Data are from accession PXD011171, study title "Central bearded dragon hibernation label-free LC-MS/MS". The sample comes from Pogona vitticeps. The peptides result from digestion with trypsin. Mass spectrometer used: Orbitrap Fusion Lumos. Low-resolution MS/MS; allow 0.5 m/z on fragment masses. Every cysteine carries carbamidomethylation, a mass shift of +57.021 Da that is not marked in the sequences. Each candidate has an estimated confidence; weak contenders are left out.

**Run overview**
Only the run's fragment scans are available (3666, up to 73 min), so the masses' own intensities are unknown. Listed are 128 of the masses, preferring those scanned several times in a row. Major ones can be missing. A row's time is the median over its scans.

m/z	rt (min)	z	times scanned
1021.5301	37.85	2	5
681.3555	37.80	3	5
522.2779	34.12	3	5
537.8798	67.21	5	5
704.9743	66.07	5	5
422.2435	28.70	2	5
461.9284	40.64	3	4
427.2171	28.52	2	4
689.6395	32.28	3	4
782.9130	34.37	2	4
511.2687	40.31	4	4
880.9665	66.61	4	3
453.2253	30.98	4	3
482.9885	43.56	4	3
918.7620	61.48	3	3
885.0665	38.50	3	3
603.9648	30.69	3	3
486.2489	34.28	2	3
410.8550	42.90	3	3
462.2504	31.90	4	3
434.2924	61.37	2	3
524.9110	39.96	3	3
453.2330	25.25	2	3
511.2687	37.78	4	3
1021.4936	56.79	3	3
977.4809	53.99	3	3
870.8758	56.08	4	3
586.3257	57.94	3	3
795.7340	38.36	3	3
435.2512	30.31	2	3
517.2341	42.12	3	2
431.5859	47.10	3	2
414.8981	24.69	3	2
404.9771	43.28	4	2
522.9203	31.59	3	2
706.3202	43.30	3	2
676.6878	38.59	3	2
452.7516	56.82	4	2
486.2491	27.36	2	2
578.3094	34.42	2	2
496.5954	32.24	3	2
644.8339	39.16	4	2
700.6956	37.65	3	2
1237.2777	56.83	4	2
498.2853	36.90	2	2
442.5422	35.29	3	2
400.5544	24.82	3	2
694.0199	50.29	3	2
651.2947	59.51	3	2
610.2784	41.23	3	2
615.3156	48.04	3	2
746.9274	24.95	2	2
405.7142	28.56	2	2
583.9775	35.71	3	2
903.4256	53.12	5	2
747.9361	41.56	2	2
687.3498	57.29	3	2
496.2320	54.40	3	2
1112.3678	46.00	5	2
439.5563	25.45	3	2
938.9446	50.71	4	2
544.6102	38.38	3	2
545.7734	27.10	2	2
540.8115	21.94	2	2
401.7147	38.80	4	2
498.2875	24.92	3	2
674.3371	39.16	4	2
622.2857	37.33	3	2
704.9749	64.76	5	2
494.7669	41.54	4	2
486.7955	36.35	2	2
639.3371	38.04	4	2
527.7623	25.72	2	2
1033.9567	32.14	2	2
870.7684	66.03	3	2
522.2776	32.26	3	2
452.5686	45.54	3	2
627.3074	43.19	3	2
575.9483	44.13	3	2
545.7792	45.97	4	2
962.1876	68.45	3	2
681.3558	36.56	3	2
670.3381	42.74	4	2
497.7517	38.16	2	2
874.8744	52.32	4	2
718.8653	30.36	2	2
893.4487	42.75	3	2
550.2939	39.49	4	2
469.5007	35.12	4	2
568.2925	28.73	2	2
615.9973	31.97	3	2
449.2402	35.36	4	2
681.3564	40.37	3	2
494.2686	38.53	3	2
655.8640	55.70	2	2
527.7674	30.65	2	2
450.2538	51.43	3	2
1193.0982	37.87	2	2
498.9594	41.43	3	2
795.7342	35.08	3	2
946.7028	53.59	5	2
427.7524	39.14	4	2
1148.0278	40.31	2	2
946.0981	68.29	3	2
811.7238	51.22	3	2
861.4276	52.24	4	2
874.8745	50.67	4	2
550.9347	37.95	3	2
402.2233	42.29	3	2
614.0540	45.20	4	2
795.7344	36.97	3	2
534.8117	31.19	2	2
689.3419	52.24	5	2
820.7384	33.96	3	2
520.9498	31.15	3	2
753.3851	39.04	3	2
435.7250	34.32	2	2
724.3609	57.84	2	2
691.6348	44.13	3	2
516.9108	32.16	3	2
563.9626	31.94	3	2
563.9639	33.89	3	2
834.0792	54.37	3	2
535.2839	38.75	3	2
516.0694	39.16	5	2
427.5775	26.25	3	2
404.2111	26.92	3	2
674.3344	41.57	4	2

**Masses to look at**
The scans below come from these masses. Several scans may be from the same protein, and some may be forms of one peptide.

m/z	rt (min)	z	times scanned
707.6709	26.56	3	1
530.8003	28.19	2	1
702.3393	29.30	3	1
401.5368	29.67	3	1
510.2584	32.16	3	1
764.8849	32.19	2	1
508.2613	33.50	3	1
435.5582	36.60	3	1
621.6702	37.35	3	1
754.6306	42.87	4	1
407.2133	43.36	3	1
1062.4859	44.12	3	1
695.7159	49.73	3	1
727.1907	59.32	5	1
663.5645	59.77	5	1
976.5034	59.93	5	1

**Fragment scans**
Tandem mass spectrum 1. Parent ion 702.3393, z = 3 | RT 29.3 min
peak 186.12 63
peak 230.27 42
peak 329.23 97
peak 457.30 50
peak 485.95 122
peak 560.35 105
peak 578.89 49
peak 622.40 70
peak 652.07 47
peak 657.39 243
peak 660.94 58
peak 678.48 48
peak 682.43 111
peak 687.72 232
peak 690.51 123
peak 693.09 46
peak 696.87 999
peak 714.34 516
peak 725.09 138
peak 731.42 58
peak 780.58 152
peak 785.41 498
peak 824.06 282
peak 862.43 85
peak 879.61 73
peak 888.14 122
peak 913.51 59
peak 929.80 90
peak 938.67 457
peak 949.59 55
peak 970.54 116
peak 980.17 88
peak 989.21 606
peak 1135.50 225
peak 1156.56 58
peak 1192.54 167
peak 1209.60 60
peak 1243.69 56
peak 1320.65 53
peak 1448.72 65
Assigned peaks: y6 at 560.35, y7 at 657.39, y7++ at 329.23, y8 at 714.34, y9 at 785.41, y10 at 913.51, y10++ at 457.30, y11 at 970.54, y11++ at 485.95, y13 at 1156.56, y13++ at 578.89, y14 at 1243.69, y14++ at 622.40, y17++ at 780.58, y18++ at 824.06, y19++ at 888.14, y20++ at 938.67, y21++ at 989.21, b7 at 731.42, b8 at 862.43, b9 at 949.59, b11 at 1135.50, b12 at 1192.54, b13 at 1320.65, b13++ at 660.94, b15 at 1448.72, b15++ at 725.09, y21-H2O++ at 980.17, b13-H2O++ at 652.07, y15++ or b14-H2O++ at 687.72, y20-H2O++ or y20-NH3++ at 929.80
Best hit: KTTQSGQMSGEGKAGPPGGSSR, very strong, 99%
From: Cleavage and polyadenylation specificity factor subunit 6 (CPSF6, A0A6J0T6I8)

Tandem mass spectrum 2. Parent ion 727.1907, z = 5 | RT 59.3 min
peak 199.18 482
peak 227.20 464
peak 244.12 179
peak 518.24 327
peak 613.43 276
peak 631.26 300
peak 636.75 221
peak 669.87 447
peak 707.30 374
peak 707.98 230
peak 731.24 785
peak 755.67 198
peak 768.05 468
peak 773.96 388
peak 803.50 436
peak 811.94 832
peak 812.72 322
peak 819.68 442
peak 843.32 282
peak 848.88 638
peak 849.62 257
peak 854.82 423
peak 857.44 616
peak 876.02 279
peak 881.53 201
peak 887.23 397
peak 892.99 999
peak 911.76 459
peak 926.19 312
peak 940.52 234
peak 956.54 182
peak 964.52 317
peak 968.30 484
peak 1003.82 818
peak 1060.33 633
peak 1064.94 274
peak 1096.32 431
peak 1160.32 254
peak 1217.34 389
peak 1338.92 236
Assigned peaks: y7 at 803.50, y8 at 940.52, y13++ at 755.67, y14++ at 819.68, y15++ at 876.02, y16++ at 911.76, y17++ at 968.30, y18++ at 1003.82, y19++ at 1060.33, y19+++ at 707.30, y22++ at 1217.34, y22+++ at 811.94, y23+++ at 854.82, y24++ at 1338.92, y24+++ at 892.99, y25+++ at 926.19, y26+++ at 964.52, y29+++ at 1064.94, b2 at 227.20, b6 at 613.43, b8 at 857.44, b9 at 956.54, b16++ at 849.62, a2 at 199.18
Best hit: IIITGDEDVDQDQALALAIKEAKLQHPDMLVTK, very strong, 99%
From: Band 4.1-like protein 1 isoform X1 (EPB41L1, A0ABM5G606)

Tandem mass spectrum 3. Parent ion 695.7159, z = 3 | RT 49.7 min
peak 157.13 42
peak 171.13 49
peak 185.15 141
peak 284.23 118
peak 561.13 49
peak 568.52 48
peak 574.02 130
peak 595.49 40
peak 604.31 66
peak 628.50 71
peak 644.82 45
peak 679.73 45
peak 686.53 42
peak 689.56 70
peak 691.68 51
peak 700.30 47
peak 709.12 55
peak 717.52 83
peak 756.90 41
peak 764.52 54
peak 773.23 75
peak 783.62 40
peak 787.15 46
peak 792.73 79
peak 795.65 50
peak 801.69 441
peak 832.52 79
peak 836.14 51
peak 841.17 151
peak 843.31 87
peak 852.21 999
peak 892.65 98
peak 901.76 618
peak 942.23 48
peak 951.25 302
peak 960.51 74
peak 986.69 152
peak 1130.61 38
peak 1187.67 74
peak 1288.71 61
Assigned peaks: y6 at 604.31, y7 at 717.52, y8 at 832.52, y9 at 960.51, y11 at 1130.61, y12 at 1187.67, y13 at 1288.71, y13++ at 644.82, y14++ at 709.12, y16++ at 801.69, y17++ at 852.21, y18++ at 901.76, y19++ at 951.25, y20++ at 986.69, b2 at 185.15, b3 at 284.23, y18-H2O++ at 892.65, a2 at 157.13, y17-H2O++ or y17-NH3++ at 843.31
Best hit: LAVVTGQQTGGIKDIGSRGDI, very strong, 99%
From: Fibrinogen gamma chain (FGG, A0A6J0SKW6)

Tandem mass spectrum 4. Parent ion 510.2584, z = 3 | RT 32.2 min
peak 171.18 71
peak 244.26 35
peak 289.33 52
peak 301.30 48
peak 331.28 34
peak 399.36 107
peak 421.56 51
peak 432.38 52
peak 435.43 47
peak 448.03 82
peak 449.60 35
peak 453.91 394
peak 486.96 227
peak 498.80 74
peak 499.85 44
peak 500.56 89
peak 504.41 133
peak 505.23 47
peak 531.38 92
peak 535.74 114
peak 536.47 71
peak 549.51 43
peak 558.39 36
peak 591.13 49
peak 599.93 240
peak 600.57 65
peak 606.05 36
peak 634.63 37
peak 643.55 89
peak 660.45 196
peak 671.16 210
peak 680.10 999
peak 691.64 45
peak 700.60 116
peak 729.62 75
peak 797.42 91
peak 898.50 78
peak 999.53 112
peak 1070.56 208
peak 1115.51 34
Assigned peaks: y2 at 244.26, y3 at 301.30, y4 at 432.38, y5 at 531.38, y6 at 660.45, y7 at 797.42, y7++ at 399.36, y8 at 898.50, y9 at 999.53, y9++ at 500.56, y10 at 1070.56, y10++ at 535.74, y11++ at 599.93, y12++ at 680.10, y12+++ at 453.91, y13++ at 729.62, y13+++ at 486.96, b2 at 171.18, b3 at 331.28, b8++ at 435.43, b10++ at 549.51, b12++ at 643.55, y12-H2O++ at 671.16, precursor-H2O+++ at 504.41
Best hit: AVCKATTHEVMGPK, very strong, 99%
From: Clathrin coat assembly protein AP180 isoform X2 (SNAP91, A0A6J0TLJ6)

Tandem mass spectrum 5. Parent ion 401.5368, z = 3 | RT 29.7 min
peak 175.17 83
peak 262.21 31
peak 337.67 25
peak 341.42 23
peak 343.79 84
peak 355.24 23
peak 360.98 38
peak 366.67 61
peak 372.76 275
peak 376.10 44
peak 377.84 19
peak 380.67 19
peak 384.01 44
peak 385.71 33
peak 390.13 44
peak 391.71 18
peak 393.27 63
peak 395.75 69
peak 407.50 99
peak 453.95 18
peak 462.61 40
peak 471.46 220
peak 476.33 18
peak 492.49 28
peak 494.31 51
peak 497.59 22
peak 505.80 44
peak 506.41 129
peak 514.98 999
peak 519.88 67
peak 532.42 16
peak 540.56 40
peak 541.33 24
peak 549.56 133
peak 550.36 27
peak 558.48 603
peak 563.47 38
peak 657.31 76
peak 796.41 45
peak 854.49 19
Assigned peaks: y3 at 393.27, y4 at 494.31, y5 at 657.31, y6++ at 407.50, y9++ at 558.48, y9+++ at 372.76, b4 at 390.13, b6++ at 355.24, y6-NH3 at 796.41, y9-H2O++ at 549.56, y1 or b2 at 175.17, y8+++ or b9+++ at 343.79, y7++ or b8++ at 471.46, y8++ or b9++ at 514.98
Best hit: SSSKRYTMSR, very strong, 99%
From: Band 4.1-like protein 1 isoform X1 (EPB41L1, A0ABM5G606)

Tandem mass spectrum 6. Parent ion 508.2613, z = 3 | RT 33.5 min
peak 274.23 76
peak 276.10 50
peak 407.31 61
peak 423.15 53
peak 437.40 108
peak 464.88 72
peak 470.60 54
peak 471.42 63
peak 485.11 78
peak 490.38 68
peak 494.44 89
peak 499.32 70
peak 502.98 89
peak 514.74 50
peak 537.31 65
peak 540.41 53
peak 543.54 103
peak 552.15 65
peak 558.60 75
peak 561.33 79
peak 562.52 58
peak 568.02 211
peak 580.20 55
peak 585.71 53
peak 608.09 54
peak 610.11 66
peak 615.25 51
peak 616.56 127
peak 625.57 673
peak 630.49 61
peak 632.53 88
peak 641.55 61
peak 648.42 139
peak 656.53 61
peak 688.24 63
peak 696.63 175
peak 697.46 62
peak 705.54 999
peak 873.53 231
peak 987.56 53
Assigned peaks: y5 at 561.33, y6 at 648.42, y8 at 873.53, y8++ at 437.40, y9 at 987.56, y9++ at 494.44, y10++ at 568.02, y11++ at 625.57, y12++ at 705.54, b2 at 274.23, y5-H2O at 543.54, y11-H2O++ at 616.56, y12-H2O++ at 696.63
Best hit: LCDFNPKSSKQAK, very strong, 99%
From: Clathrin light chain (CLTA, A0A6J0TEV2)

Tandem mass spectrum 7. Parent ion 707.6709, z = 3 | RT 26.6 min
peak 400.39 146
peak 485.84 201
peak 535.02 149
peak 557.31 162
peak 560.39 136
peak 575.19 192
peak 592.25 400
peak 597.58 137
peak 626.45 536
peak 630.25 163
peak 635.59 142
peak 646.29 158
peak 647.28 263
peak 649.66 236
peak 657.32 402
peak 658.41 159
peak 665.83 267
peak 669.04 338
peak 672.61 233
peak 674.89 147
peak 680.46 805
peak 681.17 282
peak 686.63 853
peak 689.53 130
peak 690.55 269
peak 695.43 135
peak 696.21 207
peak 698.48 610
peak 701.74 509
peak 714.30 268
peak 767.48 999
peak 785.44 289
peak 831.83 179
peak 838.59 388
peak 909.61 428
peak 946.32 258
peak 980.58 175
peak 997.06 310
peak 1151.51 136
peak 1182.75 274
Relative to scan 1, this peptide measures about 15.99 Da heavier. Recurring here: that scan's y6, y7, y8, y9 and y11++. Moved by the same mass, divided by the ion's charge: scan 1's b11 to 1151.51, b13++ to 669.04, y18++ to 831.83, y20++ to 946.32, y21++ to 997.06.
Assigned peaks: y6 at 560.39, y7 at 657.32, y8 at 714.30, y9 at 785.44, y11++ at 485.84, y18++ at 831.83, y20++ at 946.32, y21++ at 997.06, b11 at 1151.51, b13++ at 669.04, precursor-H2O+++ at 701.74, y7 iso1 at 658.41
Best hit: KTTQSGQM[Oxidation]SGEGKAGPPGGSSR, strong, 90%
From: Cleavage and polyadenylation specificity factor subunit 6 (CPSF6, A0A6J0T6I8)

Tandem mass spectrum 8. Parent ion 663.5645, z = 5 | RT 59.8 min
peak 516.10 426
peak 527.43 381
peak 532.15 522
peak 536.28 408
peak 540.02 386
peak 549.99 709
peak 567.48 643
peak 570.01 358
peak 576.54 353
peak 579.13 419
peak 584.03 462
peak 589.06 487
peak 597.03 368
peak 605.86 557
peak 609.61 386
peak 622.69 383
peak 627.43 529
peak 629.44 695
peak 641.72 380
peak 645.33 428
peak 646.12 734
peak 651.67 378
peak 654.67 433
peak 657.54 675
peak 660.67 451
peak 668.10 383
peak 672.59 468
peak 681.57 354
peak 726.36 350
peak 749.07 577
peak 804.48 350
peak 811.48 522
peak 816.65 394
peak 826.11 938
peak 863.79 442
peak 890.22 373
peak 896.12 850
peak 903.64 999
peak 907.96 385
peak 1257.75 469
Assigned peaks: nothing assigned
Best hit: unknown

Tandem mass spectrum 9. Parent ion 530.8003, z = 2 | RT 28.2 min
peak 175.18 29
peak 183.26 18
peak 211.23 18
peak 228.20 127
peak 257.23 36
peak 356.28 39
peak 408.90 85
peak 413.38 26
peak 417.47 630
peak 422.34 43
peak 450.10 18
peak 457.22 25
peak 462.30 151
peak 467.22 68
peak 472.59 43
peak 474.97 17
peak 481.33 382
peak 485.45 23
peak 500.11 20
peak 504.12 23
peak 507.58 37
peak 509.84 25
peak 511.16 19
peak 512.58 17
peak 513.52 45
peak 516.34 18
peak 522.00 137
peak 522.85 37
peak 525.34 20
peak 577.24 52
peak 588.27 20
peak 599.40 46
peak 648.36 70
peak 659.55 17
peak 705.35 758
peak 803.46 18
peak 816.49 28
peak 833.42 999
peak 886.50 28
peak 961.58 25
Assigned peaks: y1 at 175.18, y4 at 462.30, y5 at 577.24, y6 at 648.36, y7 at 705.35, y8 at 833.42, y8++ at 417.47, y9 at 961.58, y9++ at 481.33, b2 at 228.20, b3 at 356.28, b4 at 413.38, b6 at 599.40, b9 at 886.50, y8-NH3 at 816.49, b2-NH3 at 211.23, precursor-H2O++ at 522.00
Best hit: VKKGADGVMR, very strong, 99%
From: Clathrin coat assembly protein AP180 isoform X2 (SNAP91, A0A6J0TLJ6)

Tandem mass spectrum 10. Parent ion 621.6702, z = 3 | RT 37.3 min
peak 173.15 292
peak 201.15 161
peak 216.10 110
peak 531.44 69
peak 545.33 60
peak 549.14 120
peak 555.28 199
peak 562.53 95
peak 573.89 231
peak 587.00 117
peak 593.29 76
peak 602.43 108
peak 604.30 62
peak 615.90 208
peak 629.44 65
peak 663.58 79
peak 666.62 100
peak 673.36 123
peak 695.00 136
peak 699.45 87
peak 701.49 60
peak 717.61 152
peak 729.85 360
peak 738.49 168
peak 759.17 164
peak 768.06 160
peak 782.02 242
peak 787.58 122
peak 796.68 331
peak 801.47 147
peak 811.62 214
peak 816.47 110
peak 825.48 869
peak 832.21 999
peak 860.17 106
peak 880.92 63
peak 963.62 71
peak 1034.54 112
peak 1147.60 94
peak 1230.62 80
Assigned peaks: y5 at 562.53, y6 at 699.45, y8 at 963.62, y9 at 1034.54, y10 at 1147.60, y13++ at 717.61, y14++ at 768.06, y15++ at 796.68, y16++ at 832.21, y16+++ at 555.28, b2 at 201.15, y5-NH3 at 545.33, y11-H2O++ at 629.44, y15-H2O++ at 787.58, b12-H2O++ at 573.89, a2 at 173.15, y14-H2O++ or b15++ at 759.17, precursor-H2O+++ at 615.90
Best hit: SLAGTTGKIATYHESAKK, very strong, 99%
From: APC membrane recruitment protein 2 (AMER2, A0ABM5FWN8)

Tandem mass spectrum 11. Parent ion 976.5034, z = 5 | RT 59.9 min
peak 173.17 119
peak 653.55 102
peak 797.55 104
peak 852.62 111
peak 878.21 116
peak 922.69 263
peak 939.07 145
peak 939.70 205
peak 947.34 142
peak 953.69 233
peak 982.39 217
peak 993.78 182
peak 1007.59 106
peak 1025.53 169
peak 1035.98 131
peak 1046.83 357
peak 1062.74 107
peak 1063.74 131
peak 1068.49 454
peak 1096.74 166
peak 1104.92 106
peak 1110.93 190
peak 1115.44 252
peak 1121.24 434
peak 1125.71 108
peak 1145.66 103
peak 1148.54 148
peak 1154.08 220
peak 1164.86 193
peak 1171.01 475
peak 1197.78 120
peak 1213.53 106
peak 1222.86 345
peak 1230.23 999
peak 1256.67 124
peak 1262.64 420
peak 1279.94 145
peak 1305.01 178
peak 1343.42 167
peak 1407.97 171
Assigned peaks: nothing assigned
Best hit: unassigned

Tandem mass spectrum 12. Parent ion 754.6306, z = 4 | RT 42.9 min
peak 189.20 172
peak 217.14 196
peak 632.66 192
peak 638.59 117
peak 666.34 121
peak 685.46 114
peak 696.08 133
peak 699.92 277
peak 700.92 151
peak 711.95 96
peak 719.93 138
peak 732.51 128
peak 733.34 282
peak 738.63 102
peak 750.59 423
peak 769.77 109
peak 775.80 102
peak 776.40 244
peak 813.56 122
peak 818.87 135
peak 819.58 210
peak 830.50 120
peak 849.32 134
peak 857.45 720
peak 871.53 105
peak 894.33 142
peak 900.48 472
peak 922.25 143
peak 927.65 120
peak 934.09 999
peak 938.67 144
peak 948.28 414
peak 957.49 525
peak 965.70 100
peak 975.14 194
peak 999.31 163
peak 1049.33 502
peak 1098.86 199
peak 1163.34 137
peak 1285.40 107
Assigned peaks: y8 at 957.49, y14++ at 849.32, y16++ at 948.28, y16+++ at 632.66, y17+++ at 666.34, y18++ at 1049.33, y18+++ at 699.92, y19++ at 1098.86, y20++ at 1163.34, y21+++ at 818.87, y22++ at 1285.40, y22+++ at 857.45, y24+++ at 934.09, b2 at 217.14, a2 at 189.20, y20+++ or y13-H2O++ at 775.80, y23+++ or b16-H2O++ at 900.48
Best hit: SETEDEEVTTPTKIKELKPEQETTPR, strong, 90%
From: Band 4.1-like protein 1 isoform X1 (EPB41L1, A0ABM5G606)

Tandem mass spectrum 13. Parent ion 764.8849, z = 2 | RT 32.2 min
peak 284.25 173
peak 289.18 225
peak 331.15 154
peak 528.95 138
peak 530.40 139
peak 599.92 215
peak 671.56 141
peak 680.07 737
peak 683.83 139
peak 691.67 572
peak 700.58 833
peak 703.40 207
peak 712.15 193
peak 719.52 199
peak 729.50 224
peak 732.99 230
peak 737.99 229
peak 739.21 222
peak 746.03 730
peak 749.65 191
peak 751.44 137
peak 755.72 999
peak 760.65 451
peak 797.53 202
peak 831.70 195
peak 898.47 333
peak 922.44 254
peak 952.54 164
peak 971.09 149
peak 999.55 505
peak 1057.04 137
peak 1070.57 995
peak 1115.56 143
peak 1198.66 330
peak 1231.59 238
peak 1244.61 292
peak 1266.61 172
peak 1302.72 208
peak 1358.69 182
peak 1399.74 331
The same neutral mass as scan 4, at another charge and at about the same time. The peaks in common include scan 4's b3, y7, y8, y9, y10, y11++, y12++ and y13++.
Assigned peaks: y7 at 797.53, y8 at 898.47, y9 at 999.55, y10 at 1070.57, y11 at 1198.66, y11++ at 599.92, y12 at 1358.69, y12++ at 680.07, y13++ at 729.50, b3 at 331.15, b5 at 530.40, y3-NH3 at 284.25, precursor-H2O++ at 755.72
Best hit: AVCKATTHEVMGPK, very strong, 99%
From: Clathrin coat assembly protein AP180 isoform X2 (SNAP91, A0A6J0TLJ6)

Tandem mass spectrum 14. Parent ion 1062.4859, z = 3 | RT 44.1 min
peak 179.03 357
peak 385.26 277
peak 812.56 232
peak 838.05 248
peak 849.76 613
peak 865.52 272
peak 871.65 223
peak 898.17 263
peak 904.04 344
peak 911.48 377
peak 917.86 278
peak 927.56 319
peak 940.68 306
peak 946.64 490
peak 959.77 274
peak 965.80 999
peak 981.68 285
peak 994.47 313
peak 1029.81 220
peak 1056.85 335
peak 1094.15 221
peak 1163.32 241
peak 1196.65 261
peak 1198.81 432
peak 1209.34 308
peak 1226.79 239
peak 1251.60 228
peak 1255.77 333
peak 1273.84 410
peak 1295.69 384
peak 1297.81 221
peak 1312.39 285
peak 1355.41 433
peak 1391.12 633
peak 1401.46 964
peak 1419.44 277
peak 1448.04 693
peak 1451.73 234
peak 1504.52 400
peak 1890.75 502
Assigned peaks: y1 at 179.03, y17 at 1890.75, y27++ at 1401.46, y28++ at 1451.73, b4 at 385.26, b10 at 981.68, b13 at 1196.65, b14 at 1295.69, b21++ at 1029.81, b24++ at 1209.34, b25++ at 1273.84, b25+++ at 849.76, b26++ at 1355.41, b26+++ at 904.04, b27++ at 1391.12, b27+++ at 927.56, b28++ at 1419.44, b29++ at 1448.04, b29+++ at 965.80, b30++ at 1504.52, b18-H2O++ at 838.05, b29-H2O+++ or b29-NH3+++ at 959.77, b22++ or y21-H2O++ at 1094.15, precursor-H2O+++ at 1056.85
Best hit: SPVTPQGKADGSAVPGSRVHEEDDEYAGGLC, strong, 90%
From: Gamma-soluble NSF attachment protein (NAPG, A0A6J0TSN5)

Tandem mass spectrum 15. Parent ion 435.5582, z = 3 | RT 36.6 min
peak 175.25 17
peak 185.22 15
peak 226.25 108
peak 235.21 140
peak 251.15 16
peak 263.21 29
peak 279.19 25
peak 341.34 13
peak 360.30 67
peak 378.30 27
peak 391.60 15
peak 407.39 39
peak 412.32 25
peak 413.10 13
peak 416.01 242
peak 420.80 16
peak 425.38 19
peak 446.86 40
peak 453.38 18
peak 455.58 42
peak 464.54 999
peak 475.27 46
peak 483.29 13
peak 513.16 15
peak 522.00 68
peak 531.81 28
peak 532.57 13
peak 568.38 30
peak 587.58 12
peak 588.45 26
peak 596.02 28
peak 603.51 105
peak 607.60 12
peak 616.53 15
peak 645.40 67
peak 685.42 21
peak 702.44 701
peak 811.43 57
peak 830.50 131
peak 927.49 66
Assigned peaks: y3 at 360.30, y5 at 588.45, y6 at 645.40, y7 at 702.44, y9++ at 464.54, b2 at 263.21, b3 at 378.30, y7-NH3 at 685.42, a2 at 235.21, y8++ or b8++ at 416.01, y11++ or b5 at 603.51, y8 or b8 at 830.50
Best hit: VYDPKGGLDNAR, very strong, 99%
From: Glutamine synthetase (GLUL, A0A6J0TCX9)

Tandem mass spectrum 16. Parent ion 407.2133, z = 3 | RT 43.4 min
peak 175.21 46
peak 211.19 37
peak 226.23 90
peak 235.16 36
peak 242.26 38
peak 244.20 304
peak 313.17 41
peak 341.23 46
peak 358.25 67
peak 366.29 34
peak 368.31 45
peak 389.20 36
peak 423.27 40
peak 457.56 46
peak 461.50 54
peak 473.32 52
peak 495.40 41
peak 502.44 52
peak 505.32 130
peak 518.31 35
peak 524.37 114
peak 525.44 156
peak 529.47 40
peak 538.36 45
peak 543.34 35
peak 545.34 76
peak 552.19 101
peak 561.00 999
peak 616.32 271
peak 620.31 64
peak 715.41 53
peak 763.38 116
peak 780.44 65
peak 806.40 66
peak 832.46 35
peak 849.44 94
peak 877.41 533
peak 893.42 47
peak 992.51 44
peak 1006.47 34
Assigned peaks: y2 at 244.20, y4 at 505.32, y5 at 620.31, y6 at 780.44, y7 at 893.42, y8++ at 525.44, y9++ at 561.00, b6 at 715.41, y2-H2O at 226.23, y3-NH3 at 341.23, y6-NH3 at 763.38, y9-H2O++ or y9-NH3++ at 552.19
Best hit: VARLCDFNPK, very strong, 99%
From: Clathrin light chain (CLTA, A0A6J0TEV2)

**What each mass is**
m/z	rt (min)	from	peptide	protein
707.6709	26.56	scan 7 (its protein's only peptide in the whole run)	KTTQSGQM[Oxidation]SGEGKAGPPGGSSR	CPSF6 (rests on one peptide)
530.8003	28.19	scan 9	VKKGADGVMR	SNAP91
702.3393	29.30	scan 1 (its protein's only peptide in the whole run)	KTTQSGQMSGEGKAGPPGGSSR	CPSF6 (rests on one peptide)
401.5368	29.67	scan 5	SSSKRYTMSR	EPB41L1
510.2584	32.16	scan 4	AVCKATTHEVMGPK	SNAP91
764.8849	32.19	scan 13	AVCKATTHEVMGPK	SNAP91
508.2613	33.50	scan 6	LCDFNPKSSKQAK	CLTA
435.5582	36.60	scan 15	VYDPKGGLDNAR	GLUL
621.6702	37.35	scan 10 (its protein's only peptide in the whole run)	SLAGTTGKIATYHESAKK	AMER2 (rests on one peptide)
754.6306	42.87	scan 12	SETEDEEVTTPTKIKELKPEQETTPR	EPB41L1
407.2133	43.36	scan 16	VARLCDFNPK	CLTA
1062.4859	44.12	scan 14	SPVTPQGKADGSAVPGSRVHEEDDEYAGGLC	NAPG
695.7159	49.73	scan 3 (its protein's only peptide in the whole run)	LAVVTGQQTGGIKDIGSRGDI	FGG (rests on one peptide)
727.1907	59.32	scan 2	IIITGDEDVDQDQALALAIKEAKLQHPDMLVTK	EPB41L1
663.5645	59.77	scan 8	unassigned	-
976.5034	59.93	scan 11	unassigned	-

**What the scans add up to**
- Scans 2, 5 and 12: 3 peptides of Band 4.1-like protein 1 isoform X1 (EPB41L1, A0ABM5G606). These scans cover residues 424-433, 470-495 and 1851-1883 of its 1904 residues.
- Scans 4, 9 and 13: 2 peptides of Clathrin coat assembly protein AP180 isoform X2 (SNAP91, A0A6J0TLJ6). These scans cover residues 25-38 and 148-157 of its 907 residues.
- Scans 6 and 16: 2 peptides of Clathrin light chain (CLTA, A0A6J0TEV2). These scans cover residues 184-199 of its 218 residues.